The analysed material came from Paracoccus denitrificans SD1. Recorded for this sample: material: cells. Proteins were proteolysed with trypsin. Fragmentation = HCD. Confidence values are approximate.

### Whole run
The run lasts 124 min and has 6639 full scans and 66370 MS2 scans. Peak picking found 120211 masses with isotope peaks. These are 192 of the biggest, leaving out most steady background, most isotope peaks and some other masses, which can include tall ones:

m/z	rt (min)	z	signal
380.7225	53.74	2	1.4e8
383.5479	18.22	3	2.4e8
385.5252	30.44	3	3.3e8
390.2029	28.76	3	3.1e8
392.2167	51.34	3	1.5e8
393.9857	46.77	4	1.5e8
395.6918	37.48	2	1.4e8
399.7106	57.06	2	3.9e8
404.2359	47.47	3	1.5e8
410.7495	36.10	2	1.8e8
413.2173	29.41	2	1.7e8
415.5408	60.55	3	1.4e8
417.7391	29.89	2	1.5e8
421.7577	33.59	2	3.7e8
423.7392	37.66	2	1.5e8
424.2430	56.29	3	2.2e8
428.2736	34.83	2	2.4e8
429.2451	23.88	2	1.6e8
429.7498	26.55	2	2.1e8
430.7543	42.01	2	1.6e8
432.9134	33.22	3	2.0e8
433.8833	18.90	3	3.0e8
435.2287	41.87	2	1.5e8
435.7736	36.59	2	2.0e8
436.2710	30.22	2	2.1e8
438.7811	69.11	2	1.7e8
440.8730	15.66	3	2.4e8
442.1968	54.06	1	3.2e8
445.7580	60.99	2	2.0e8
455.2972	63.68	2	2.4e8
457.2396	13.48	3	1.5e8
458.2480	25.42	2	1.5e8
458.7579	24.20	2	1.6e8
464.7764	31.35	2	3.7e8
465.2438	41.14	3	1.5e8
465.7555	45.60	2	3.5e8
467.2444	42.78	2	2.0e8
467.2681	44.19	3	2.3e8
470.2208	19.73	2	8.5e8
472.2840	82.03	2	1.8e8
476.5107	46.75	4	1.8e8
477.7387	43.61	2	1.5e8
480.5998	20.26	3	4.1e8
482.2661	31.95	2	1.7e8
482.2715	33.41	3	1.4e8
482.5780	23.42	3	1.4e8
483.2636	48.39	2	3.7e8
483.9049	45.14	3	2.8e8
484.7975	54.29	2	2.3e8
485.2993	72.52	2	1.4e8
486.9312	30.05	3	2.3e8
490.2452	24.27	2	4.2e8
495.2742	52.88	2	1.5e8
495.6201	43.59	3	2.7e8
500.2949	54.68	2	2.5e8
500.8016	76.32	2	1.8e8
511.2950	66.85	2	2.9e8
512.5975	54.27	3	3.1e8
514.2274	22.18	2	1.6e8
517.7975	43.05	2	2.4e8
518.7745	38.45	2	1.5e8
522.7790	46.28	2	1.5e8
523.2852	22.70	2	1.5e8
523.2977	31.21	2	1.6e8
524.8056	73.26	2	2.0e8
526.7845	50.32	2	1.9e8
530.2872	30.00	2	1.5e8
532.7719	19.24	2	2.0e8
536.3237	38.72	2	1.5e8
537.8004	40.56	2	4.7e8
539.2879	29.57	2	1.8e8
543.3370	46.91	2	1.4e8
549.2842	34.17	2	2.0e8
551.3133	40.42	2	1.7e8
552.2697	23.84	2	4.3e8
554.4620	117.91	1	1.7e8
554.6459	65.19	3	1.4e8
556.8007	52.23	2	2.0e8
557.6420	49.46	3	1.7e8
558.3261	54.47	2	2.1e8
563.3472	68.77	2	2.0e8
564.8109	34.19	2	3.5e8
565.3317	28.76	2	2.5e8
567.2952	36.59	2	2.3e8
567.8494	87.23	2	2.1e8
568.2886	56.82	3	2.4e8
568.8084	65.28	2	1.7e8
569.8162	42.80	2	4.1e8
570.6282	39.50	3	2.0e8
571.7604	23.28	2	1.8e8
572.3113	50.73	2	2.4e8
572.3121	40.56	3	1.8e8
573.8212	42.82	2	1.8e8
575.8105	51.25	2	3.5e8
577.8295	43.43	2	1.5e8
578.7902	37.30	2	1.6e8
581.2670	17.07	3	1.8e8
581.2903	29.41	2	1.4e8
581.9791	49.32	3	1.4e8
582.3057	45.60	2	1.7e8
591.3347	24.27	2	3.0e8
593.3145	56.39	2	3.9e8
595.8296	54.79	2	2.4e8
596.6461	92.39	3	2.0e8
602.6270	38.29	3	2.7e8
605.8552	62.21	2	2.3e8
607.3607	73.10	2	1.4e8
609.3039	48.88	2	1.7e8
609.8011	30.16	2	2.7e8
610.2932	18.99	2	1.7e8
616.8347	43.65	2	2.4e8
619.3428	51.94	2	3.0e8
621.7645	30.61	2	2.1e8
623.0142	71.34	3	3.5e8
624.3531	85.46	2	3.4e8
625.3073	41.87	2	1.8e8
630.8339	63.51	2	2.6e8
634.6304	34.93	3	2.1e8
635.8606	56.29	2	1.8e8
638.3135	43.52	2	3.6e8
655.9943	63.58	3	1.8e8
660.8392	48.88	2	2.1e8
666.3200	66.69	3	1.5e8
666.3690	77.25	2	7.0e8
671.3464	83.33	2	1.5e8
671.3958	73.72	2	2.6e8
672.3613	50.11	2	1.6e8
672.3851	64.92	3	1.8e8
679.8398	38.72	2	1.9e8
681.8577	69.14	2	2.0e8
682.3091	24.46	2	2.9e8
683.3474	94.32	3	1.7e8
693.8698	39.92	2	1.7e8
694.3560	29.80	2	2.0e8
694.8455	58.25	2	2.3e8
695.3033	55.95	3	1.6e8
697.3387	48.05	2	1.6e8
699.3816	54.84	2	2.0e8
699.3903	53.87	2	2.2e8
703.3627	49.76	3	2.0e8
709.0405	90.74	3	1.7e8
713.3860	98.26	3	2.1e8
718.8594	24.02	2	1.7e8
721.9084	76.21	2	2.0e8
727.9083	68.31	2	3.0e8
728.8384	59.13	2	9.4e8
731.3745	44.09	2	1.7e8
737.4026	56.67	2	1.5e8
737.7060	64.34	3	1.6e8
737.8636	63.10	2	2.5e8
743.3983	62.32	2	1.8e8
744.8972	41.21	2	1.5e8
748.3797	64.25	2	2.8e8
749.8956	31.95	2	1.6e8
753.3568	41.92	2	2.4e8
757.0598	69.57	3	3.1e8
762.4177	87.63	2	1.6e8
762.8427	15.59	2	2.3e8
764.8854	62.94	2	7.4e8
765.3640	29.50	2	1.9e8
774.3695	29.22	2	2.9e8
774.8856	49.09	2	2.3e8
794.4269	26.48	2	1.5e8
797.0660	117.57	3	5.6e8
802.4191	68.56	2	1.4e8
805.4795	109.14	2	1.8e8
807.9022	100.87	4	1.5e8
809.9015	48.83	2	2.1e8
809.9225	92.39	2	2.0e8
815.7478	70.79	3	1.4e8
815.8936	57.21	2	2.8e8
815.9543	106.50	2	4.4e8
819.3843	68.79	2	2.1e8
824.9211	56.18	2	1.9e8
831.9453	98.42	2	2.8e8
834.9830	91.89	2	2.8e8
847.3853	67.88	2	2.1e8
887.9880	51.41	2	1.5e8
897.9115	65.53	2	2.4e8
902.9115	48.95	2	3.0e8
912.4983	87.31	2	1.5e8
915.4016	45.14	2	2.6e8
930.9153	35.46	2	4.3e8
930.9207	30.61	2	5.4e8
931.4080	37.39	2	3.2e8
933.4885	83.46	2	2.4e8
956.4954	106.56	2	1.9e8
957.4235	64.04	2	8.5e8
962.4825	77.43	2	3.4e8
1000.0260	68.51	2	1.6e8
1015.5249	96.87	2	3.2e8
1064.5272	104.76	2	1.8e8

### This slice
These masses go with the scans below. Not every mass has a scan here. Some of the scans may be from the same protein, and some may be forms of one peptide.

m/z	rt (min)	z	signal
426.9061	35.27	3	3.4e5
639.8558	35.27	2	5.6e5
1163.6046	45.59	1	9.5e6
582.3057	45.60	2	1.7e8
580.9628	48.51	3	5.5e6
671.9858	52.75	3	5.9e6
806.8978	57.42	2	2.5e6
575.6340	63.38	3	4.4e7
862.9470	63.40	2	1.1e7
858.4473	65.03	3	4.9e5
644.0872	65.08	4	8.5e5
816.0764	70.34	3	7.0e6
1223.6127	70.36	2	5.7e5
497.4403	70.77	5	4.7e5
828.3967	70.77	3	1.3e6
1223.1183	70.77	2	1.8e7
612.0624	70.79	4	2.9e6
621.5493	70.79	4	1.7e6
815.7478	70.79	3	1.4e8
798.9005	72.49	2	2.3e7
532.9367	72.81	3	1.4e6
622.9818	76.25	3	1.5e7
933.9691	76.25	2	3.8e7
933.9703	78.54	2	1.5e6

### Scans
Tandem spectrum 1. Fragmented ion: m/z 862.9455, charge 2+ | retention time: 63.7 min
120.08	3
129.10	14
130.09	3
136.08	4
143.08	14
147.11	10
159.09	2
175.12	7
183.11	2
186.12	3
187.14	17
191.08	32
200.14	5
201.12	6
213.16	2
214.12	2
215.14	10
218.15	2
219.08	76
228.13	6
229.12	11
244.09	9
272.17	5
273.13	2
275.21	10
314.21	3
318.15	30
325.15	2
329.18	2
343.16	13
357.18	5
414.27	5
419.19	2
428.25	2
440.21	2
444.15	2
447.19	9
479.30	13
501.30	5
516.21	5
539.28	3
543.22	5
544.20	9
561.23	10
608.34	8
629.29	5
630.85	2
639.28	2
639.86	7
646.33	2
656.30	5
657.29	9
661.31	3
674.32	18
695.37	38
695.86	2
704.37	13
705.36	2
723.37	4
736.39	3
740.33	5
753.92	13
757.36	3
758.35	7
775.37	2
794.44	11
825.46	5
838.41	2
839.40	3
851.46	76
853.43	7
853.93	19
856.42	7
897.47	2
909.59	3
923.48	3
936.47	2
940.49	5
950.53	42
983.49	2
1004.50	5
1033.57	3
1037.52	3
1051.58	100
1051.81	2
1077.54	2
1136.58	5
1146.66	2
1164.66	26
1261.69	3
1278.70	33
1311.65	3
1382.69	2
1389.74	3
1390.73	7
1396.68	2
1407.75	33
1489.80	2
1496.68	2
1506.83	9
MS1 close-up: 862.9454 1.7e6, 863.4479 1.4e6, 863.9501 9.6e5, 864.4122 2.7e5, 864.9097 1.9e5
Interpreted peaks:
147.11	y1+ +K
275.21	y2+ +K
479.30	y4+ +GF
608.34	y5+ +E
695.37	y6+ +S
794.44	y7+ +V
851.46	y8+ +G
950.53	y9+ +V
1051.58	y10+ +T
1164.66	y11+ +L
1278.70	y12+ +N
639.86	y12++
1407.75	y13+ +E
704.37	y13++
753.92	y14++ +V
219.08	b2+ +SM
318.15	b3+ +V
447.19	b4+ +E
561.23	b5+ +N
674.32	b6+ +L
775.37	b7+ +T
129.10	y1-H2O+
130.09	y1-NH3+
1033.57	y10-H2O+
1146.66	y11-H2O+
1261.69	y12-NH3+
630.85	y12-H2O++
1389.74	y13-H2O+
1390.73	y13-NH3+
695.86	y13-NH3++
543.22	b5-H2O+
544.20	b5-NH3+
656.30	b6-H2O+
657.29	b6-NH3+
757.36	b7-H2O+
856.42	b8-H2O+
191.08	a2+
419.19	a4+
183.11	internal-TV-H2O
187.14	internal-LT-CO
200.14	internal-NL-CO
201.12	internal-TV
215.14	internal-LT
228.13	internal-NL
229.12	internal-VE
244.09	internal-EN
314.21	internal-LTV
325.15	internal-VEN-H2O
329.18	internal-NLT
343.16	internal-VEN
357.18	internal-ENL
428.25	internal-NLTV
120.08	imm F
Assignment: SMVENLTVGVSEGFKK
Match probability: 99%
Runners-up: none
Source protein: Large ribosomal subunit protein uL6 (rplF, A1B042)

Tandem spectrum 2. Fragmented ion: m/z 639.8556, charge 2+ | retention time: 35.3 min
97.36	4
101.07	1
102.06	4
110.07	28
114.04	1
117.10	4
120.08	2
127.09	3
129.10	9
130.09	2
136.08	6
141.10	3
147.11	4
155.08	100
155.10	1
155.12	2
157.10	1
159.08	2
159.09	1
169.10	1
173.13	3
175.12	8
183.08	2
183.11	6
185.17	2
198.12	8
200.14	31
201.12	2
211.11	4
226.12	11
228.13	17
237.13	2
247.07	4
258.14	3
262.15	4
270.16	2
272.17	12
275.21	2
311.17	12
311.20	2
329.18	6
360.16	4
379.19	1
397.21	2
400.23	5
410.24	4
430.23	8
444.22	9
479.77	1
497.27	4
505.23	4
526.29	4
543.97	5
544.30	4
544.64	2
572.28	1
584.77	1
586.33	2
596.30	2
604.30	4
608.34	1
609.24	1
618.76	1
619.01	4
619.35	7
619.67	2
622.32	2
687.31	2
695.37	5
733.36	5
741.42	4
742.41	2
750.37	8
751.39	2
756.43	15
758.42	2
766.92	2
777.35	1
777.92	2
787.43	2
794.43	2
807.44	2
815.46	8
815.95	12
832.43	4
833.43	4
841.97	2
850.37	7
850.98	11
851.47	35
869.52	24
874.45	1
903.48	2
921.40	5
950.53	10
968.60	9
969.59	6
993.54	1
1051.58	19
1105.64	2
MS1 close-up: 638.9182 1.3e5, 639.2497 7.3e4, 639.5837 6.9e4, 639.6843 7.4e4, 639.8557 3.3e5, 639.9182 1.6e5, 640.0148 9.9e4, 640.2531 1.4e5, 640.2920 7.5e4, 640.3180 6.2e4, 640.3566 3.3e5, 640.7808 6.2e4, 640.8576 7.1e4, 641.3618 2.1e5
Against scan 1, this peptide measures about 446.18 Da lighter. The peaks in common include that scan's y1+, y2+, y5+, y6+, y7+, y8+, y9+ and y10+. Shifted by that mass: scan 1's b6+ to 228.13 (b2+ here).
Interpreted peaks:
147.11	y1+ +K
275.21	y2+ +K
608.34	y5+ +EGF
695.37	y6+ +S
794.43	y7+ +V
851.47	y8+ +G
950.53	y9+ +V
1051.58	y10+ +T
526.29	y10++
228.13	b2+ +NL
329.18	b3+ +T
129.10	y1-H2O+
130.09	y1-NH3+
211.11	b2-NH3+
311.17	b3-H2O+
410.24	b4-H2O+
200.14	a2+
258.14	internal-TVG
102.06	imm E
120.08	imm F
Assignment: NLTVGVSEGFKK
Match probability: 99%
Runners-up: none
Source protein: Large ribosomal subunit protein uL6 (rplF, A1B042)

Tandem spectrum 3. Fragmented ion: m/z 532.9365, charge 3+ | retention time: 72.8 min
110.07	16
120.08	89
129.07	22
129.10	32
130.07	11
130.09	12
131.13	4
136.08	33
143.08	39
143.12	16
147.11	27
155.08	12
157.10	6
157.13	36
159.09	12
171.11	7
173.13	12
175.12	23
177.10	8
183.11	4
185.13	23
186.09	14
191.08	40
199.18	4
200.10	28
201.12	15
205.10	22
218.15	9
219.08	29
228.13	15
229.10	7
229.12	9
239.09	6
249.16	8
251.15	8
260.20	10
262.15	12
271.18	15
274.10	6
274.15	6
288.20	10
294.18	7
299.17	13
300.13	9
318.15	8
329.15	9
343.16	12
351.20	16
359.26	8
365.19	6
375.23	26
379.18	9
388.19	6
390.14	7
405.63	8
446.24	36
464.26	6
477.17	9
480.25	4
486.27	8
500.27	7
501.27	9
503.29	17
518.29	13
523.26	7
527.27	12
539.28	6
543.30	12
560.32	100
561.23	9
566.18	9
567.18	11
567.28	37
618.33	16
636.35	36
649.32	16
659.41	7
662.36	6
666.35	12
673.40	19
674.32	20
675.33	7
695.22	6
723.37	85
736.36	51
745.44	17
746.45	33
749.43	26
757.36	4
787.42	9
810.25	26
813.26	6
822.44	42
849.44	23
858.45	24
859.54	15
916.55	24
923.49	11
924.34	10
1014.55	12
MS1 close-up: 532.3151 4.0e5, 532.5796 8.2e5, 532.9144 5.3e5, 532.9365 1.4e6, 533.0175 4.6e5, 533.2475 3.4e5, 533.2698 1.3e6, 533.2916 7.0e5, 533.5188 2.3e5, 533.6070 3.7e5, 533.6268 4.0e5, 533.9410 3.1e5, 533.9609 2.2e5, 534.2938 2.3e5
Compared with scan 1, the neutral mass is about 128.09 Da lighter. The peaks in common include scan 1's b2+, b3+, b5+, b6+ and y1+. Shifted by that mass: that scan's y4+ to 351.20 (y3+ here), y5+ to 480.25 (y4+ here), y6+ to 567.28 (y5+ here), y7+ to 666.35 (y6+ here), y8+ to 723.37 (y7+ here).
Interpreted peaks:
147.11	y1+ +K
294.18	y2+ +F
351.20	y3+ +G
480.25	y4+ +E
567.28	y5+ +S
666.35	y6+ +V
723.37	y7+ +G
822.44	y8+ +V
923.49	y9+ +T
219.08	b2+ +SM
318.15	b3+ +V
561.23	b5+ +EN
674.32	b6+ +L
129.10	y1-H2O+
130.09	y1-NH3+
649.32	y6-NH3+
300.13	b3-H2O+
757.36	b7-H2O+
191.08	a2+
274.10	internal-SEG
343.16	internal-VEN
120.08	imm F
Assignment: SMVENLTVGVSEGFK
Match probability: 99%
Runners-up: none
Source protein: Large ribosomal subunit protein uL6 (rplF, A1B042)
Apparently also in the isolation window: IHNVTALLSMEELK (3+), giving b2+ 251.15, y2+ 260.20, b3+ 365.19, b4+ 464.26, y4+ 518.29, b6+ 636.35, y6+ 736.36, b7+ 749.43, y7+ 849.44

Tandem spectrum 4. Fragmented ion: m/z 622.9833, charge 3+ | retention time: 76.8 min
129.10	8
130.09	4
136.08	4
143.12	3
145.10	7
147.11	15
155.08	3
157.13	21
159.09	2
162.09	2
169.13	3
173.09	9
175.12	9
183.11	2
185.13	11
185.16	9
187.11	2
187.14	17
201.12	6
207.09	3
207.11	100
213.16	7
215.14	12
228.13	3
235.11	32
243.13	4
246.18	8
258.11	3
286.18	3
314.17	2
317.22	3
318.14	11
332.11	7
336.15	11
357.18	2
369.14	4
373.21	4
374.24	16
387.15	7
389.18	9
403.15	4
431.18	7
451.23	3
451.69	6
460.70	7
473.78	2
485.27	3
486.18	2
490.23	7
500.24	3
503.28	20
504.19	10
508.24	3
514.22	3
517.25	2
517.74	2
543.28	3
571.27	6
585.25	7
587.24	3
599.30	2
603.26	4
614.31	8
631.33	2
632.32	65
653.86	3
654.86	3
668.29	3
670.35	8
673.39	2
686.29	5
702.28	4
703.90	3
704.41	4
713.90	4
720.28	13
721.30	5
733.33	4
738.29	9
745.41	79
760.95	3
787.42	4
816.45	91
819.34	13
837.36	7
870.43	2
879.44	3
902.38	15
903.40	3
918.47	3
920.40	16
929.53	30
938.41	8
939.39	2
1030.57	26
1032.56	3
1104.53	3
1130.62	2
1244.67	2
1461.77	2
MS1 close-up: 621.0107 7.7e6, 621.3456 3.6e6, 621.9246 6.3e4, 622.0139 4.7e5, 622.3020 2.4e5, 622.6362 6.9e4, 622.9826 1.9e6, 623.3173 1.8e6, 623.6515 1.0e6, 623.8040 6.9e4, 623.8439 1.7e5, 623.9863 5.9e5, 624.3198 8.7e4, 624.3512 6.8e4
Interpreted peaks:
147.11	y1+ +K
246.18	y2+ +V
317.22	y3+ +A
374.24	y4+ +G
503.28	y5+ +E
632.32	y6+ +E
745.41	y7+ +I
373.21	y7++
816.45	y8+ +A
929.53	y9+ +L
1030.57	y10+ +T
1244.67	y12+ +DV
235.11	b2+ +SF
336.15	b3+ +T
508.24	b5+ +AT
738.29	b7+ +DD
837.36	b8+ +V
938.41	b9+ +T
129.10	y1-H2O+
130.09	y1-NH3+
485.27	y5-H2O+
614.31	y6-H2O+
318.14	b3-H2O+
389.18	b4-H2O+
490.23	b5-H2O+
720.28	b7-H2O+
819.34	b8-H2O+
920.40	b9-H2O+
1104.53	b11-H2O+
207.11	a2+
145.10	internal-TA-CO
155.08	internal-TA-H2O
157.13	internal-LA-CO
173.09	internal-TA
183.11	internal-VT-H2O
185.13	internal-LA
187.14	internal-TL-CO
201.12	internal-VT
215.14	internal-TL
228.13	internal-GAV
243.13	internal-IE
258.11	internal-EGA
286.18	internal-TLA
314.17	internal-AIE
332.11	internal-TDD
357.18	internal-EGAV
387.15	internal-EEGA
403.15	internal-ATDD
431.18	internal-TDDV
Assignment: SFTATDDVTLAIEEGAVK
Match probability: 99%
Runners-up: none
Source protein: Large ribosomal subunit protein uL6 (rplF, A1B042)

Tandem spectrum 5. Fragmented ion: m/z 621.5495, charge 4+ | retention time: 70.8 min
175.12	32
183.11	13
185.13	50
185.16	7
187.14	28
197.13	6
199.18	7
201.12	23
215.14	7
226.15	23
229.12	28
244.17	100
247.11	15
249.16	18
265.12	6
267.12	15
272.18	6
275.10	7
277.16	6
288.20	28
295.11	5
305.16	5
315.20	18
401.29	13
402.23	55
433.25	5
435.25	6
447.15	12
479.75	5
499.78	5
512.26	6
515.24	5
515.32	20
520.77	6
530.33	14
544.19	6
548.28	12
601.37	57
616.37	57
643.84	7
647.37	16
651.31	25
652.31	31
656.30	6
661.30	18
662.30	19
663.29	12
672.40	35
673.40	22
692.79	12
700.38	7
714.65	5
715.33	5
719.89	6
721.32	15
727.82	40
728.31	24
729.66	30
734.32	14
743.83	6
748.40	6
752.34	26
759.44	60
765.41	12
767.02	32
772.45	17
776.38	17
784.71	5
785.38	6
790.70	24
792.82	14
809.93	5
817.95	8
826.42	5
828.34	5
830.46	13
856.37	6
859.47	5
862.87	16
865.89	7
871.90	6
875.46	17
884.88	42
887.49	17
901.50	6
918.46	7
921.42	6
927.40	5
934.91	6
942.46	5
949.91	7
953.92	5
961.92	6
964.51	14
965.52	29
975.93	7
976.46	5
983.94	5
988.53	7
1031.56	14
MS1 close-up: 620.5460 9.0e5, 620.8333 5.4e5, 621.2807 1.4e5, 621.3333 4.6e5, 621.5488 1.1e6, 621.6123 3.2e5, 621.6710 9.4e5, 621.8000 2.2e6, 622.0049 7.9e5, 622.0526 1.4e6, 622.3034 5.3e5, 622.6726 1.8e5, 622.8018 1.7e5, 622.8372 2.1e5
Interpreted peaks:
244.17	y2+ +PK
315.20	y3+ +A
402.23	y4+ +S
515.32	y5+ +I
616.37	y6+ +T
772.45	y8+ +GV
901.50	y9+ +E
499.78	y10++ +P
767.02	y21+++
790.70	y22+++ +A
185.13	b2+ +LA
692.79	b12++
856.37	b15++ +TPE
884.88	b16++ +G
226.15	y2-H2O+
249.16	y5-H2O++
734.32	b13-H2O++
975.93	b18-H2O++
Assignment: LALGYSHDVNFETPEGVTISAPK, carrying a calcium ion in place of two protons (+37.947 Da) at an undetermined site
Match probability: 90%
Runners-up: none
Source protein: Large ribosomal subunit protein uL6 (rplF, A1B042)

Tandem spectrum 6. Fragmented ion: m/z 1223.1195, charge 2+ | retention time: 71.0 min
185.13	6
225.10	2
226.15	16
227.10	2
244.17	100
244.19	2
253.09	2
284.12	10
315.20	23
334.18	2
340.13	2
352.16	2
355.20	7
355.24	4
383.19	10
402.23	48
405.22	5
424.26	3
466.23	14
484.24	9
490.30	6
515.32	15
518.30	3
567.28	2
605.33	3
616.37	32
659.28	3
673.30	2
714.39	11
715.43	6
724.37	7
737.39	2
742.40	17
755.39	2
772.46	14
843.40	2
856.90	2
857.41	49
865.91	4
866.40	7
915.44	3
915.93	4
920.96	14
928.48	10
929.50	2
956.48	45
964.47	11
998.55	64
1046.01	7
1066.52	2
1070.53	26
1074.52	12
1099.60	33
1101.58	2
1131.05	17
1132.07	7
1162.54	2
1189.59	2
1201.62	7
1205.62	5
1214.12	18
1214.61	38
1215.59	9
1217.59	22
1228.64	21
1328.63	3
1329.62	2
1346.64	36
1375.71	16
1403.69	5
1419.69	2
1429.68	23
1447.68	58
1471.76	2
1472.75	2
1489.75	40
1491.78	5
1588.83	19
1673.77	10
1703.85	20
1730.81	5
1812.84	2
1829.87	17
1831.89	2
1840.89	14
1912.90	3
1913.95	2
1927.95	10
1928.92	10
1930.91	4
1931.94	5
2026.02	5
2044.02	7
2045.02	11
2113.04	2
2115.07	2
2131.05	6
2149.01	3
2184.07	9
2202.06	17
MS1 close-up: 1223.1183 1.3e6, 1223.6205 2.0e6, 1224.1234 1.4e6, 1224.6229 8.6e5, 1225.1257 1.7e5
Compared with scan 5, the neutral mass is about 37.94 Da lighter. Recurring here: scan 5's b2+, y2+, y3+, y4+, y5+, y6+ and y8+. Shifted by that mass, divided by the ion's charge: scan 5's b16++ to 865.91.
Interpreted peaks:
244.17	y2+ +PK
315.20	y3+ +A
402.23	y4+ +S
515.32	y5+ +I
616.37	y6+ +T
715.43	y7+ +V
772.46	y8+ +G
998.55	y10+ +PE
1099.60	y11+ +T
1228.64	y12+ +E
1375.71	y13+ +F
1489.75	y14+ +N
1588.83	y15+ +V
1703.85	y16+ +D
1840.89	y17+ +H
920.96	y17++
1927.95	y18+ +S
964.47	y18++
1046.01	y19++ +Y
1074.52	y20++ +G
1131.05	y21++ +L
185.13	b2+ +LA
355.24	b4+ +LG
518.30	b5+ +Y
605.33	b6+ +S
742.40	b7+ +H
857.41	b8+ +D
956.48	b9+ +V
1070.53	b10+ +N
1217.59	b11+ +F
1346.64	b12+ +E
1447.68	b13+ +T
1673.77	b15+ +PE
1730.81	b16+ +G
865.91	b16++
1829.87	b17+ +V
915.44	b17++
1930.91	b18+ +T
2044.02	b19+ +I
2131.05	b20+ +S
2202.06	b21+ +A
226.15	y2-H2O+
724.37	b7-H2O+
1328.63	b12-H2O+
1329.62	b12-NH3+
1429.68	b13-H2O+
856.90	b16-H2O++
1812.84	b17-NH3+
1912.90	b18-H2O+
2113.04	b20-H2O+
2184.07	b21-H2O+
490.30	a5+
714.39	a7+
1189.59	a11+
1419.69	a13+
1214.12	prec-H2O++
1214.61	prec-NH3++
225.10	internal-SH
227.10	internal-PE
253.09	internal-HD
284.12	internal-PEG
334.18	internal-LGY
340.13	internal-SHD
352.16	internal-HDV
383.19	internal-PEGV
405.22	internal-ALGY
484.24	internal-PEGVT
2045.02	b19+ isotope
Assignment: LALGYSHDVNFETPEGVTISAPK
Match probability: 99%
Runners-up: none
Source protein: Large ribosomal subunit protein uL6 (rplF, A1B042)

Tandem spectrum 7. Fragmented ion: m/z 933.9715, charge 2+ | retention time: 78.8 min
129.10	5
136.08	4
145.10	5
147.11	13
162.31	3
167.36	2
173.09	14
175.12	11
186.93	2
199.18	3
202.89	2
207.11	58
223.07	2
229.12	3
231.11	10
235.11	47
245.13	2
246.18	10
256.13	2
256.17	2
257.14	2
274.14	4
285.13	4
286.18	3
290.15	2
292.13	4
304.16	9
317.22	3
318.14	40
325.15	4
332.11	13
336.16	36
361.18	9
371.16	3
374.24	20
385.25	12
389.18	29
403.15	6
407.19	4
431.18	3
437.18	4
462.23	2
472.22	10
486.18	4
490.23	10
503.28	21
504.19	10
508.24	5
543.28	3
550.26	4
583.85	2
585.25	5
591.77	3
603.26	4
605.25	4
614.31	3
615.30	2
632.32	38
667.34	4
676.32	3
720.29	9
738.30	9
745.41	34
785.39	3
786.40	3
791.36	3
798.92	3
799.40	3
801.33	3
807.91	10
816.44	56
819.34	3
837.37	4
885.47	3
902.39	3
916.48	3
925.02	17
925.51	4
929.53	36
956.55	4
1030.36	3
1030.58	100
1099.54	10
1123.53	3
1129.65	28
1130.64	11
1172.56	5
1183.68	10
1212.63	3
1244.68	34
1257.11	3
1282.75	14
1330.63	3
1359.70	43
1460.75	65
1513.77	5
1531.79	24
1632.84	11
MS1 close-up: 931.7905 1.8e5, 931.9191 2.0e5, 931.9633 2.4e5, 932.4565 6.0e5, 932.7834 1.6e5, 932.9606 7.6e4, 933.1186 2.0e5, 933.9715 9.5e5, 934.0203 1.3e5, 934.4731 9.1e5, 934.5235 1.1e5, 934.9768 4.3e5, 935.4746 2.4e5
The same neutral mass as scan 4, at another charge, but 2 min later. The peaks in common include scan 4's y4+, y5+, y6+, y7+, y8+, y9+, y10+ and y12+.
Interpreted peaks:
147.11	y1+ +K
246.18	y2+ +V
317.22	y3+ +A
374.24	y4+ +G
503.28	y5+ +E
632.32	y6+ +E
745.41	y7+ +I
816.44	y8+ +A
929.53	y9+ +L
1030.58	y10+ +T
1129.65	y11+ +V
1244.68	y12+ +D
1359.70	y13+ +D
1460.75	y14+ +T
1531.79	y15+ +A
1632.84	y16+ +T
235.11	b2+ +SF
336.16	b3+ +T
407.19	b4+ +A
508.24	b5+ +T
738.30	b7+ +DD
837.37	b8+ +V
129.10	y1-H2O+
614.31	y6-H2O+
615.30	y6-NH3+
1513.77	y15-H2O+
807.91	y16-H2O++
318.14	b3-H2O+
389.18	b4-H2O+
490.23	b5-H2O+
605.25	b6-H2O+
720.29	b7-H2O+
207.11	a2+
145.10	internal-TA-CO
173.09	internal-TA
256.13	internal-TAT-H2O
274.14	internal-TAT
286.18	internal-TLA
332.11	internal-TDD
403.15	internal-ATDD
431.18	internal-TDDV
Assignment: SFTATDDVTLAIEEGAVK
Match probability: 99%
Runners-up: none
Source protein: Large ribosomal subunit protein uL6 (rplF, A1B042)

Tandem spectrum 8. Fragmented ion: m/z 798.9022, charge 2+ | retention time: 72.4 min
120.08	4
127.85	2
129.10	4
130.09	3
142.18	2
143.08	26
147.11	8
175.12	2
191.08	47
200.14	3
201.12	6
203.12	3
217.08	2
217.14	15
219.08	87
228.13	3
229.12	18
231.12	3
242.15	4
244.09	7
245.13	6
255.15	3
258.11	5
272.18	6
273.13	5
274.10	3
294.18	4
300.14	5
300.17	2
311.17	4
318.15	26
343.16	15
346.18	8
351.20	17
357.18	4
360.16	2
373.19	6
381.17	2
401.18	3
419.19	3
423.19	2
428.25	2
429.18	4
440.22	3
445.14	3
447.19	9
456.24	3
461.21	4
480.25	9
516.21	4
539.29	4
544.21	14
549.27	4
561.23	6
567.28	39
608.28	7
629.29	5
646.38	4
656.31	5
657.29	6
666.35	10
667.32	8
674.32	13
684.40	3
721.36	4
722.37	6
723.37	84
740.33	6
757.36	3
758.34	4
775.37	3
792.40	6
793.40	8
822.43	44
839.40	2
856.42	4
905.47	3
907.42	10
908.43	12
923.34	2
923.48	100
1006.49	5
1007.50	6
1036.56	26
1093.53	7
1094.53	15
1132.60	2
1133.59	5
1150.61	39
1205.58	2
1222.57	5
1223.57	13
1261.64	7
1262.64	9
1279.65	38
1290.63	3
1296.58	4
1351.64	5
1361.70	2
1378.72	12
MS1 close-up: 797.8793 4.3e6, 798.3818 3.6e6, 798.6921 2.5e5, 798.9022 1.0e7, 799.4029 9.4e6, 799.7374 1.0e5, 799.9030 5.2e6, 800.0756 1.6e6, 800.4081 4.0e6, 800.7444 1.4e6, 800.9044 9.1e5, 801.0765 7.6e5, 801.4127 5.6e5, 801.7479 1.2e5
The same neutral mass as scan 3, at another charge and at about the same time. The peaks in common include that scan's y2+, y3+, y4+, y5+, y6+, y7+, y8+ and y9+.
Interpreted peaks:
147.11	y1+ +K
294.18	y2+ +F
351.20	y3+ +G
480.25	y4+ +E
567.28	y5+ +S
666.35	y6+ +V
723.37	y7+ +G
822.43	y8+ +V
923.48	y9+ +T
1036.56	y10+ +L
1150.61	y11+ +N
1279.65	y12+ +E
1378.72	y13+ +V
219.08	b2+ +SM
318.15	b3+ +V
447.19	b4+ +E
561.23	b5+ +N
674.32	b6+ +L
775.37	b7+ +T
129.10	y1-H2O+
130.09	y1-NH3+
549.27	y5-H2O+
905.47	y9-H2O+
1132.60	y11-H2O+
1133.59	y11-NH3+
1261.64	y12-H2O+
1361.70	y13-NH3+
300.14	b3-H2O+
429.18	b4-H2O+
544.21	b5-NH3+
656.31	b6-H2O+
657.29	b6-NH3+
757.36	b7-H2O+
758.34	b7-NH3+
856.42	b8-H2O+
191.08	a2+
419.19	a4+
200.14	internal-NL-CO
201.12	internal-TV
203.12	internal-MV-CO
217.08	internal-SE
228.13	internal-NL
229.12	internal-VE
231.12	internal-MV
244.09	internal-EN
274.10	internal-SEG
343.16	internal-VEN
357.18	internal-ENL
360.16	internal-MVE
428.25	internal-NLTV
456.24	internal-VENL
120.08	imm F
1262.64	y12-H2O+ isotope
Assignment: SMVENLTVGVSEGFK
Match probability: 99%
Runners-up: none
Source protein: Large ribosomal subunit protein uL6 (rplF, A1B042)

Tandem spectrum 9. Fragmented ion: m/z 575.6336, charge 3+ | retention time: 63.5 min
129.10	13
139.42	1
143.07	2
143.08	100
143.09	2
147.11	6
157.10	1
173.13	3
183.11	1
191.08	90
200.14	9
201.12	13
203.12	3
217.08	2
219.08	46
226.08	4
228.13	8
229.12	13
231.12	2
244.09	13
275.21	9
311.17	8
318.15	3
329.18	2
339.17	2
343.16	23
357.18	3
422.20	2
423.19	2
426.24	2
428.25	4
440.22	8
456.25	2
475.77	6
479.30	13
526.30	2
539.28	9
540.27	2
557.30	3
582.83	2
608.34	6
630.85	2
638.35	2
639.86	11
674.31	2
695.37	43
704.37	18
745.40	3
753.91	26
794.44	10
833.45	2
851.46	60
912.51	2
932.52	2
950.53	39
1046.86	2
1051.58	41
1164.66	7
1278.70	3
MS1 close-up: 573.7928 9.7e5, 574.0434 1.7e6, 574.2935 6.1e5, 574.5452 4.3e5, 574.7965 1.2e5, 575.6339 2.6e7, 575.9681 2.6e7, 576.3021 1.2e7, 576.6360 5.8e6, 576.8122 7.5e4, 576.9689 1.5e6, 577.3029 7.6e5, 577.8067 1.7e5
Same neutral mass as scan 1, at another charge and at about the same time. Recurring here: that scan's y8+, y9+, y10+, y11+, y12+, y12++, y13++ and y14++.
Interpreted peaks:
147.11	y1+ +K
275.21	y2+ +K
479.30	y4+ +GF
608.34	y5+ +E
695.37	y6+ +S
794.44	y7+ +V
851.46	y8+ +G
950.53	y9+ +V
475.77	y9++
1051.58	y10+ +T
526.30	y10++
1164.66	y11+ +L
582.83	y11++
1278.70	y12+ +N
639.86	y12++
704.37	y13++ +E
753.91	y14++ +V
219.08	b2+ +SM
318.15	b3+ +V
674.31	b6+ +ENL
129.10	y1-H2O+
833.45	y8-H2O+
932.52	y9-H2O+
630.85	y12-H2O++
745.40	y14-NH3++
191.08	a2+
157.10	internal-VG
173.13	internal-TV-CO
183.11	internal-TV-H2O
200.14	internal-NL-CO
201.12	internal-TV
203.12	internal-MV-CO
217.08	internal-SE
226.08	internal-EN-H2O
228.13	internal-NL
229.12	internal-VE
231.12	internal-MV
244.09	internal-EN
311.17	internal-NLT-H2O
329.18	internal-NLT
339.17	internal-ENL-H2O
343.16	internal-VEN
357.18	internal-ENL
428.25	internal-NLTV
456.25	internal-VENL
Assignment: SMVENLTVGVSEGFKK
Match probability: 99%
Runners-up: none
Source protein: Large ribosomal subunit protein uL6 (rplF, A1B042)

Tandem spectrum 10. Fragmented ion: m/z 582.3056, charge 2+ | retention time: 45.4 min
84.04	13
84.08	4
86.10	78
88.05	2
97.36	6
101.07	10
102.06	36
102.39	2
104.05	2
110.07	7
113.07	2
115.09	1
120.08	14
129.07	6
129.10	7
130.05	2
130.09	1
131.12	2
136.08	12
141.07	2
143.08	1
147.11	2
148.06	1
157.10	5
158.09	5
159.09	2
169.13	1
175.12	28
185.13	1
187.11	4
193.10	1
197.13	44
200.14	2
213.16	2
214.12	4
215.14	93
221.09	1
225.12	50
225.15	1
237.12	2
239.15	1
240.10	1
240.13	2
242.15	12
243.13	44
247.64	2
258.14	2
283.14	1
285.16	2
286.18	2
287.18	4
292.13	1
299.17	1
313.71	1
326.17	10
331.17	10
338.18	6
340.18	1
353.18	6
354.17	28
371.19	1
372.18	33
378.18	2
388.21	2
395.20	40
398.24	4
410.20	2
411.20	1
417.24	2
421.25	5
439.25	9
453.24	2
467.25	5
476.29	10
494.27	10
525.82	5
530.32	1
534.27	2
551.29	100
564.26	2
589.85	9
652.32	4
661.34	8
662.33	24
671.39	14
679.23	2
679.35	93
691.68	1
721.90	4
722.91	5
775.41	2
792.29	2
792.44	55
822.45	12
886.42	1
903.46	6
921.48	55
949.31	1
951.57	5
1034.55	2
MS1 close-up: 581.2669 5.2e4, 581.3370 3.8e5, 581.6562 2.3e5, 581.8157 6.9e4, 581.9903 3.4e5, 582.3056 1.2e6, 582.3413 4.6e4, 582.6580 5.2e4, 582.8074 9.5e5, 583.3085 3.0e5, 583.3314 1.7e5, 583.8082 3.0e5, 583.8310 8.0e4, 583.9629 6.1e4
Interpreted peaks:
175.12	y1+ +R
338.18	y2+ +Y
395.20	y3+ +G
494.27	y4+ +V
551.29	y5+ +G
679.35	y6+ +Q
340.18	y6++
792.44	y7+ +I
921.48	y8+ +E
243.13	b2+ +EL
372.18	b3+ +E
158.09	y1-NH3+
378.18	y3-NH3+
534.27	y5-NH3+
662.33	y6-NH3+
775.41	y7-NH3+
388.21	y7-NH3++
903.46	y8-H2O+
225.12	b2-H2O+
354.17	b3-H2O+
467.25	b4-H2O+
652.32	b6-H2O+
102.06	a1+
215.14	a2+
129.10	internal-GV-CO
157.10	internal-GV
193.10	internal-GY-CO
214.12	internal-GVG
221.09	internal-GY
242.15	internal-IQ
285.16	internal-QGV
299.17	internal-IQG
353.18	internal-EIQ-H2O
371.19	internal-EIQ
398.24	internal-IQGV
84.04	imm E-H2O
86.10	imm L/I
101.07	imm Q
136.08	imm Y
Assignment: ELEIQGVGYR
Match probability: 99%
Runners-up: none
Source protein: Large ribosomal subunit protein uL6 (rplF, A1B042)

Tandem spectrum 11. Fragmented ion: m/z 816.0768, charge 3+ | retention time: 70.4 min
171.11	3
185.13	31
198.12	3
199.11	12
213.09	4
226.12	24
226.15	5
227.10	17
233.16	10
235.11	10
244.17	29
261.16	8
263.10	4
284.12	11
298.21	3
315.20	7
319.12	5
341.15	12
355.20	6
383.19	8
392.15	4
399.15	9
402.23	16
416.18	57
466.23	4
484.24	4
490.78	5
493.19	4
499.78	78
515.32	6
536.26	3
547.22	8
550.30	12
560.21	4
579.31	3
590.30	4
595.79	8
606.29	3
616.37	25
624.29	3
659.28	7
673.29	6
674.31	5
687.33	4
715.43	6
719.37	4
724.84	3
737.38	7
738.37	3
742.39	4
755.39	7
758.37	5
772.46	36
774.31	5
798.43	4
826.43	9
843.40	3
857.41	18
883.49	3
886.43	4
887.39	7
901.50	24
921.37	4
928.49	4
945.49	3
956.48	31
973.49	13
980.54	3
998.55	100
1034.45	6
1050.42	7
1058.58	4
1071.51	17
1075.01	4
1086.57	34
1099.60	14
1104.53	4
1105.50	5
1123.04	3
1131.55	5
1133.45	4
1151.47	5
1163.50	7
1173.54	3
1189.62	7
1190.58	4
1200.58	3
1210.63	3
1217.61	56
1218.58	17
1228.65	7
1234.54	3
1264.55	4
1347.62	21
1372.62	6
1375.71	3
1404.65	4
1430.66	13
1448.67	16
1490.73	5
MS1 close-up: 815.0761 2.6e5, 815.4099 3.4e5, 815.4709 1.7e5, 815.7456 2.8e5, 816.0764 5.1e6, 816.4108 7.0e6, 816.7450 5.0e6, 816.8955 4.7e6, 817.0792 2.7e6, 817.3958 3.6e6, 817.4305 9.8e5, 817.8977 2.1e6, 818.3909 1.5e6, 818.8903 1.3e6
Against scan 6, this peptide measures about 0.98 Da heavier. The peaks in common include scan 6's y4+, y5+, y6+, y7+, y10+, y11+, y12+ and y13+. Shifted by that mass: that scan's b10+ to 1071.51, b11+ to 1218.58, b12+ to 1347.62, b13+ to 1448.67, y14+ to 1490.73.
Interpreted peaks:
244.17	y2+ +PK
315.20	y3+ +A
402.23	y4+ +S
515.32	y5+ +I
616.37	y6+ +T
715.43	y7+ +V
901.50	y9+ +EG
998.55	y10+ +P
499.78	y10++
1099.60	y11+ +T
550.30	y11++
1228.65	y12+ +E
1375.71	y13+ +F
1490.73	y14+ +N[Deamidated]
1075.01	y20++
1131.55	y21++ +L
185.13	b2+ +LA
298.21	b3+ +L
742.39	b7+
857.41	b8+ +D
956.48	b9+ +V
1071.51	b10+ +N[Deamidated]
536.26	b10++
1218.58	b11+ +F
1347.62	b12+ +E
1448.67	b13+ +T
724.84	b13++
226.15	y2-H2O+
883.49	y9-H2O+
980.54	y10-H2O+
490.78	y10-H2O++
1210.63	y12-H2O+
1123.04	y21-NH3++
1200.58	b11-H2O+
1430.66	b13-H2O+
928.49	a9+
1190.58	a11+
171.11	internal-LG
199.11	internal-TP
227.10	internal-PE
235.11	internal-N[Deamidated]F-CO
263.10	internal-N[Deamidated]F
284.12	internal-PEG
383.19	internal-PEGV
392.15	internal-N[Deamidated]FE
484.24	internal-PEGVT
493.19	internal-N[Deamidated]FET
Assignment: LALGYSHDVN[Deamidated]FETPEGVTISAPK
Match probability: 99%
Runners-up: none
Source protein: Large ribosomal subunit protein uL6 (rplF, A1B042)

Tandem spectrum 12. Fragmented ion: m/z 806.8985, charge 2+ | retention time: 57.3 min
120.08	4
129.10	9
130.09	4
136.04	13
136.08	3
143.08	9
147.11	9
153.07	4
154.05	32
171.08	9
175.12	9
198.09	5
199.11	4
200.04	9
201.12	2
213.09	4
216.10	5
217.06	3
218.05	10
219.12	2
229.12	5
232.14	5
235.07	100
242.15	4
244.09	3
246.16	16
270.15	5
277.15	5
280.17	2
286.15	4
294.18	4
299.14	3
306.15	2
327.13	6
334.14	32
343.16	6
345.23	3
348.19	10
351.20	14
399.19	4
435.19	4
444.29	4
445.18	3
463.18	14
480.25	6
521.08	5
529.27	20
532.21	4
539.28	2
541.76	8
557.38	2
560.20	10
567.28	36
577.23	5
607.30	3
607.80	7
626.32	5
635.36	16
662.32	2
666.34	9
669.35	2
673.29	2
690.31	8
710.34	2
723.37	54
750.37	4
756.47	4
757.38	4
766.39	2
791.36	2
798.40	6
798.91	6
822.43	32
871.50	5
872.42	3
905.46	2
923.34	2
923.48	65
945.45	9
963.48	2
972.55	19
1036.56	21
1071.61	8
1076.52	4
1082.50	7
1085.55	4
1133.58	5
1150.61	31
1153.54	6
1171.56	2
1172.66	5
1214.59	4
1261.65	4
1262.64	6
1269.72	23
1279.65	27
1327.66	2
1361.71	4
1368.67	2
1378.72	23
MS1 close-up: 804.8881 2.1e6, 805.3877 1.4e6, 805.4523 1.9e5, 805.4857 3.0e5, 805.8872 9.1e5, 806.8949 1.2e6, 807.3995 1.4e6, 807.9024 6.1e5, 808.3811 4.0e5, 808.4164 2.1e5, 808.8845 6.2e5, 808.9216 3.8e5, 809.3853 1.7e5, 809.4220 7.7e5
Relative to scan 8, the neutral mass is about 15.99 Da heavier. The peaks in common include that scan's y6+, y7+, y8+, y9+, y10+, y11+, y12+ and y13+. Shifted by that mass: that scan's b2+ to 235.07, b3+ to 334.14, b4+ to 463.18, b5+ to 577.23, b6+ to 690.31.
Interpreted peaks:
147.11	y1+ +K
294.18	y2+ +F
351.20	y3+ +G
480.25	y4+ +E
567.28	y5+ +S
666.34	y6+ +V
723.37	y7+ +G
822.43	y8+ +V
923.48	y9+ +T
1036.56	y10+ +L
1150.61	y11+ +N
1279.65	y12+ +E
1378.72	y13+ +V
235.07	b2+ +SM[Oxidation]
334.14	b3+ +V
463.18	b4+ +E
577.23	b5+ +N
690.31	b6+ +L
791.36	b7+ +T
129.10	y1-H2O+
130.09	y1-NH3+
277.15	y2-NH3+
905.46	y9-H2O+
1133.58	y11-NH3+
1261.65	y12-H2O+
1361.71	y13-NH3+
171.08	b2-CH4SO+
217.06	b2-H2O+
270.15	b3-CH4SO+
399.19	b4-CH4SO+
445.18	b4-H2O+
560.20	b5-NH3+
626.32	b6-CH4SO+
673.29	b6-NH3+
872.42	b8-H2O+
306.15	a3+
435.19	a4+
662.32	a6+
201.12	internal-TV
216.10	internal-EN-CO
229.12	internal-VE
244.09	internal-EN
343.16	internal-VEN
120.08	imm F
1262.64	y12-H2O+ isotope
Assignment: SM[Oxidation]VENLTVGVSEGFK
Match probability: 99%
Runners-up: none
Source protein: Large ribosomal subunit protein uL6 (rplF, A1B042)

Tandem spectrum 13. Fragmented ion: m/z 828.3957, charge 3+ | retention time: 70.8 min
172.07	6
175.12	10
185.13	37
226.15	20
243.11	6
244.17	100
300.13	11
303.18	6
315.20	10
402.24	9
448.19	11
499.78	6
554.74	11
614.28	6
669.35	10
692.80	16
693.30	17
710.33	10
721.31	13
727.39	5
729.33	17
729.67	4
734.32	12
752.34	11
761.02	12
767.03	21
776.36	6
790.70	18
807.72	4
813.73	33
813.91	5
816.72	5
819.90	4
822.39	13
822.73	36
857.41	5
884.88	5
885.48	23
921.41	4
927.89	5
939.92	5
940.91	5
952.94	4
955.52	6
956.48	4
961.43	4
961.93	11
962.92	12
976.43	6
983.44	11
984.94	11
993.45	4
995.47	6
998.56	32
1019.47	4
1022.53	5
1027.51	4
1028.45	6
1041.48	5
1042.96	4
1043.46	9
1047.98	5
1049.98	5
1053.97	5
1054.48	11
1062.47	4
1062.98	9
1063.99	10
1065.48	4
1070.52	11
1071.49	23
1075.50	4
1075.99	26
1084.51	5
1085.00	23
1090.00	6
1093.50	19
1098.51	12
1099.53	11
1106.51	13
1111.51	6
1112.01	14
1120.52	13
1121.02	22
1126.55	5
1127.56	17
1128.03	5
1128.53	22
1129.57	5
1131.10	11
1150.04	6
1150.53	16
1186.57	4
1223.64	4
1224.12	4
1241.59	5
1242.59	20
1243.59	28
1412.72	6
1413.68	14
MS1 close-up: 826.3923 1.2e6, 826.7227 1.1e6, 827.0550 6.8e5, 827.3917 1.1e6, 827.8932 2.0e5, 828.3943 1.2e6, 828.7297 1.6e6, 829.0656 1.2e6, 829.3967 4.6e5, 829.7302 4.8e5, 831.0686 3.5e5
The same neutral mass as scan 5, in a different charge state and at about the same time. A modification may sit on another residue here, which would move the fragments between the two sites. Shared peaks include that scan's b12++, b16++, y2+, y3+, y4+, y10++, y21+++ and y22+++.
Interpreted peaks:
244.17	y2+ +PK
315.20	y3+ +A
402.24	y4+ +S
998.56	y10+
499.78	y10++
1413.68	y13+ +FE[Cation:Ca]T
939.92	y17++
983.44	y18++ +S
1093.50	y20++ +GY
729.33	y20+++
1150.04	y21++ +L
767.03	y21+++
790.70	y22+++ +A
185.13	b2+ +LA
857.41	b8+
956.48	b9+ +V
1070.52	b10+ +N
692.80	b12++ +FE[Cation:Ca]
884.88	b16++
984.94	b18++ +VT
1041.48	b19++ +I
1085.00	b20++ +S
1120.52	b21++ +A
226.15	y2-H2O+
734.32	b13-H2O++
976.43	b18-NH3++
1075.99	b20-H2O++
1111.51	b21-H2O++
1112.01	b21-NH3++
822.39	prec-H2O+++
822.73	prec-NH3+++
693.30	b12++ isotope
1121.02	b21++ isotope
Assignment: LALGYSHDVNFETPEGVTISAPK + a calcium ion in place of two protons (+37.947 Da) (site open)
Match probability: 90%
Runners-up: none
Source protein: Large ribosomal subunit protein uL6 (rplF, A1B042)

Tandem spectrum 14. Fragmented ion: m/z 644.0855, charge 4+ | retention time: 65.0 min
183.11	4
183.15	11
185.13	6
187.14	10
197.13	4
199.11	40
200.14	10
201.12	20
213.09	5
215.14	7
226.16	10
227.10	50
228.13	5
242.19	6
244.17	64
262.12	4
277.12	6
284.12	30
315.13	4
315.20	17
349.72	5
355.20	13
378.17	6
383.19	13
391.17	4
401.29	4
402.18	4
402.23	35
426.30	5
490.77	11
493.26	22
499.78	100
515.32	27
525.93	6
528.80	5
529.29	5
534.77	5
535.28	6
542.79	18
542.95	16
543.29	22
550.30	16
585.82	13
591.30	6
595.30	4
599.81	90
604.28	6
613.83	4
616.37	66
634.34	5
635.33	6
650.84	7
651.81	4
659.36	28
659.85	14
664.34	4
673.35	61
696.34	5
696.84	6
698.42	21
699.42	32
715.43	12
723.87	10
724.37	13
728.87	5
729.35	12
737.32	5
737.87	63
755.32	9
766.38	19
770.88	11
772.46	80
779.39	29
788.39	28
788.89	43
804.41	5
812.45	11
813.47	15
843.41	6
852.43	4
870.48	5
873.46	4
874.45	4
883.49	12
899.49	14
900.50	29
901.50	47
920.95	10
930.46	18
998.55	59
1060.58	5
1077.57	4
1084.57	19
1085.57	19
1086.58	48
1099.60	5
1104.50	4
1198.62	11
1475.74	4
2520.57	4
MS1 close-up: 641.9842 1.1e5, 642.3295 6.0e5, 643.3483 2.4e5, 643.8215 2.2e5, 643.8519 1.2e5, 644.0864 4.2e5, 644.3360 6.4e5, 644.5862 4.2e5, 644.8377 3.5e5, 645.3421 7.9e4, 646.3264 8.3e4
Relative to scan 6, this peptide measures about 128.09 Da heavier. The peaks in common include scan 6's y4+, y5+, y6+, y7+, y8+, y10+, y11+ and y17++. Shifted by that mass: scan 6's b7+ to 870.48 (b8+ here), b9+ to 1084.57 (b10+ here), b10+ to 1198.62 (b11+ here).
Interpreted peaks:
244.17	y2+ +PK
315.20	y3+ +A
402.23	y4+ +S
515.32	y5+ +I
616.37	y6+ +T
715.43	y7+ +V
772.46	y8+ +G
901.50	y9+ +E
998.55	y10+ +P
499.78	y10++
1099.60	y11+ +T
550.30	y11++
852.43	y16++
920.95	y17++ +H
242.19	b2+ +KL
426.30	b4+ +AL
870.48	b8+
493.26	b9++ +D
1084.57	b10+ +V
542.79	b10++
1198.62	b11+ +N
599.81	b11++
673.35	b12++ +F
737.87	b13++ +E
788.39	b14++ +T
525.93	b14+++
226.16	y2-H2O+
698.42	y7-NH3+
883.49	y9-H2O+
490.77	y10-H2O++
591.30	b11-NH3++
664.34	b12-H2O++
728.87	b13-H2O++
729.35	b13-NH3++
779.39	b14-H2O++
183.11	internal-VT-H2O
185.13	internal-LA
187.14	internal-TI-CO
197.13	internal-TI-H2O
199.11	internal-TP
201.12	internal-VT
215.14	internal-TI
227.10	internal-PE
262.12	internal-NF
277.12	internal-FE
284.12	internal-PEG
378.17	internal-FET
383.19	internal-PEGV
543.29	b10++ isotope
788.89	b14++ isotope
1085.57	b10+ isotope
Assignment: KLALGYSHDVNFETPEGVTISAPK
Match probability: 99%
Runners-up: none
Source protein: Large ribosomal subunit protein uL6 (rplF, A1B042)

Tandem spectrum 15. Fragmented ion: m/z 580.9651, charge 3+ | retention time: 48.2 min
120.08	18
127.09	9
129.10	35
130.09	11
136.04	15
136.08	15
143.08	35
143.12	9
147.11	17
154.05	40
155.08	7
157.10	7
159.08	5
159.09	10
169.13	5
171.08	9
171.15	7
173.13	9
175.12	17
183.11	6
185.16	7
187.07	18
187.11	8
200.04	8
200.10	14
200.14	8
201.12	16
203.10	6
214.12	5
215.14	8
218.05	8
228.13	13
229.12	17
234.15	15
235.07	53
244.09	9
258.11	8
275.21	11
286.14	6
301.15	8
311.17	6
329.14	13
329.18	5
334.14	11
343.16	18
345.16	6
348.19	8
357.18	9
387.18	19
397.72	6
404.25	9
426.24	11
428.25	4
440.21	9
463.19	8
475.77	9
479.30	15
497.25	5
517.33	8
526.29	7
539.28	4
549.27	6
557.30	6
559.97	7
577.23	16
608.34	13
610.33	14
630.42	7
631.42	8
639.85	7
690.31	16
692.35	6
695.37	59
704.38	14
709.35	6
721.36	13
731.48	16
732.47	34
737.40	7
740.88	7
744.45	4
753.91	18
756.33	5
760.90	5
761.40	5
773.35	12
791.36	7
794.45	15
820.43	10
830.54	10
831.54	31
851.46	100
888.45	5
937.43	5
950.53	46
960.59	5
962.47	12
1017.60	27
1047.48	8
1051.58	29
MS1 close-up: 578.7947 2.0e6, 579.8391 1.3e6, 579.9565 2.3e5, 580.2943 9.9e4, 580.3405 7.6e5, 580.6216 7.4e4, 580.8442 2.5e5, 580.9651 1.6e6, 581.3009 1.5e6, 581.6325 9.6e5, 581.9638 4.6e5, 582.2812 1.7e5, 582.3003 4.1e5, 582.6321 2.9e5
Relative to scan 9, this peptide measures about 15.99 Da heavier. Recurring here: scan 9's y8+, y9+, y9++, y10+, y10++, y12++, y13++ and y14++. Moved by the same mass: that scan's b2+ to 235.07, b3+ to 334.14, b6+ to 690.31.
Interpreted peaks:
147.11	y1+ +K
275.21	y2+ +K
479.30	y4+ +GF
608.34	y5+ +E
695.37	y6+ +S
348.19	y6++
794.45	y7+ +V
397.72	y7++
851.46	y8+ +G
426.24	y8++
950.53	y9+ +V
475.77	y9++
1051.58	y10+ +T
526.29	y10++
639.85	y12++ +NL
704.38	y13++ +E
753.91	y14++ +V
235.07	b2+ +SM[Oxidation]
334.14	b3+ +V
463.19	b4+ +E
577.23	b5+ +N
690.31	b6+ +L
791.36	b7+ +T
129.10	y1-H2O+
130.09	y1-NH3+
171.08	b2-CH4SO+
773.35	b7-H2O+
311.17	internal-NLT-H2O
329.18	internal-NLT
343.16	internal-VEN
357.18	internal-ENL
428.25	internal-NLTV
120.08	imm F
Assignment: SM[Oxidation]VENLTVGVSEGFKK
Match probability: 99%
Runners-up: none
Source protein: Large ribosomal subunit protein uL6 (rplF, A1B042)

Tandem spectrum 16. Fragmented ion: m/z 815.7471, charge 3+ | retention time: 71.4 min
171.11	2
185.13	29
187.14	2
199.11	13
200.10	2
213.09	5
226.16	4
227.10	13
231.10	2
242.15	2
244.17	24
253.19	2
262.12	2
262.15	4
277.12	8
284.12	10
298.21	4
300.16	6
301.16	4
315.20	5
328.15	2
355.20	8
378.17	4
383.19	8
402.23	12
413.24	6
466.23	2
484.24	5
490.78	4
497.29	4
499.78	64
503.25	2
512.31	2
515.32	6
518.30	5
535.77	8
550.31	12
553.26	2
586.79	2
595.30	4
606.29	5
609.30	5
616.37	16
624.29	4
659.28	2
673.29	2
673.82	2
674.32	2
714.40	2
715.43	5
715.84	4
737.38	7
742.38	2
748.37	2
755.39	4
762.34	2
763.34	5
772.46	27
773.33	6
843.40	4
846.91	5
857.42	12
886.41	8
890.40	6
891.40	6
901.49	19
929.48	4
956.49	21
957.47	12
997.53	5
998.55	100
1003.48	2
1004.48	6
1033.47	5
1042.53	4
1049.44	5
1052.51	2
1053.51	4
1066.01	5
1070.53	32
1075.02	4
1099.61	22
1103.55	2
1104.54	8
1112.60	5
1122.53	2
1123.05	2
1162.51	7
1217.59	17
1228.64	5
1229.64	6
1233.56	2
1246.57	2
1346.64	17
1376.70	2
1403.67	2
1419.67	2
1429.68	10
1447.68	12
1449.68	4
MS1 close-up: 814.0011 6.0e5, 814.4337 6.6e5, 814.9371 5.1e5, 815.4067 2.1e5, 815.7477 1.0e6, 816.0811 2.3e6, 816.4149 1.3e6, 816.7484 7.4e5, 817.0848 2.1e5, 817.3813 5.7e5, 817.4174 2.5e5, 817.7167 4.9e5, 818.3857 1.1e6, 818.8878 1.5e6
The same neutral mass as scan 6, at another charge and at about the same time. The peaks in common include that scan's y4+, y5+, y6+, y7+, y8+, y10+, y11+ and y12+.
Interpreted peaks:
244.17	y2+ +PK
315.20	y3+ +A
402.23	y4+ +S
515.32	y5+ +I
616.37	y6+ +T
715.43	y7+ +V
772.46	y8+ +G
901.49	y9+ +E
998.55	y10+ +P
499.78	y10++
1099.61	y11+ +T
550.31	y11++
1228.64	y12+ +E
185.13	b2+ +LA
298.21	b3+ +L
518.30	b5+ +GY
857.42	b8+ +SHD
956.49	b9+ +V
1070.53	b10+ +N
535.77	b10++
1217.59	b11+ +F
609.30	b11++
1346.64	b12+ +E
673.82	b12++
1447.68	b13+ +T
1066.01	b20++
226.16	y2-H2O+
490.78	y10-H2O++
1052.51	b10-H2O+
1429.68	b13-H2O+
715.84	b13-NH3++
1042.53	a10+
171.11	internal-LG
199.11	internal-TP
213.09	internal-ET-H2O
227.10	internal-PE
231.10	internal-ET
242.15	internal-ALG
262.12	internal-NF
277.12	internal-FE
284.12	internal-PEG
328.15	internal-ETP
378.17	internal-FET
383.19	internal-PEGV
484.24	internal-PEGVT
1229.64	y12+ isotope
Assignment: LALGYSHDVNFETPEGVTISAPK
Match probability: 99%
Runners-up: none
Source protein: Large ribosomal subunit protein uL6 (rplF, A1B042)

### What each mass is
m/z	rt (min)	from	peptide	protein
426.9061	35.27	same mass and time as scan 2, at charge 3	NLTVGVSEGFKK	rplF
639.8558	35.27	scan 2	NLTVGVSEGFKK	rplF
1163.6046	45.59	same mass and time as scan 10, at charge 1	ELEIQGVGYR	rplF
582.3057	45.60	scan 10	ELEIQGVGYR	rplF
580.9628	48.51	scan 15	SM[Oxidation]VENLTVGVSEGFKK	rplF
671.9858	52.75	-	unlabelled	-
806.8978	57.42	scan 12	SM[Oxidation]VENLTVGVSEGFK	rplF
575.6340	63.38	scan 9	SMVENLTVGVSEGFKK	rplF
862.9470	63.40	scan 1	SMVENLTVGVSEGFKK	rplF
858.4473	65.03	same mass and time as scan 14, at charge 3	KLALGYSHDVNFETPEGVTISAPK	rplF
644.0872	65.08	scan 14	KLALGYSHDVNFETPEGVTISAPK	rplF
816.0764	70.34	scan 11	LALGYSHDVN[Deamidated]FETPEGVTISAPK	rplF
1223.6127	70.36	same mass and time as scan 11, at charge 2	LALGYSHDVN[Deamidated]FETPEGVTISAPK	rplF
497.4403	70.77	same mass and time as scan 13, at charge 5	LALGYSHDVNFETPEGVTISAPK, carrying a calcium ion in place of two protons (+37.947 Da) at an undetermined site	rplF
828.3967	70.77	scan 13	LALGYSHDVNFETPEGVTISAPK with a calcium ion in place of two protons (+37.947 Da); the site is not settled	rplF
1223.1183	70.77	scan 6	LALGYSHDVNFETPEGVTISAPK	rplF
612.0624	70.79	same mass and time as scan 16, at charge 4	LALGYSHDVNFETPEGVTISAPK	rplF
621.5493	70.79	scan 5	LALGYSHDVNFETPEGVTISAPK, carrying a calcium ion in place of two protons (+37.947 Da) at an undetermined site	rplF
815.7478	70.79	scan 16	LALGYSHDVNFETPEGVTISAPK	rplF
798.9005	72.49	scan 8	SMVENLTVGVSEGFK	rplF
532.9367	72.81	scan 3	SMVENLTVGVSEGFK	rplF
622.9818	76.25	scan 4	SFTATDDVTLAIEEGAVK	rplF
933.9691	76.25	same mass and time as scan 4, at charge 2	SFTATDDVTLAIEEGAVK	rplF
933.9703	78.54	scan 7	SFTATDDVTLAIEEGAVK	rplF

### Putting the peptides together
- Scans 1, 2, 3, 4, 5, 6, 7, 8, 9, 10, 11, 12, 13, 14, 15 and 16: 7 peptides of Large ribosomal subunit protein uL6 (rplF, A1B042). These scans cover residues 34-51, 70-95 and 104-127 of its 177 residues.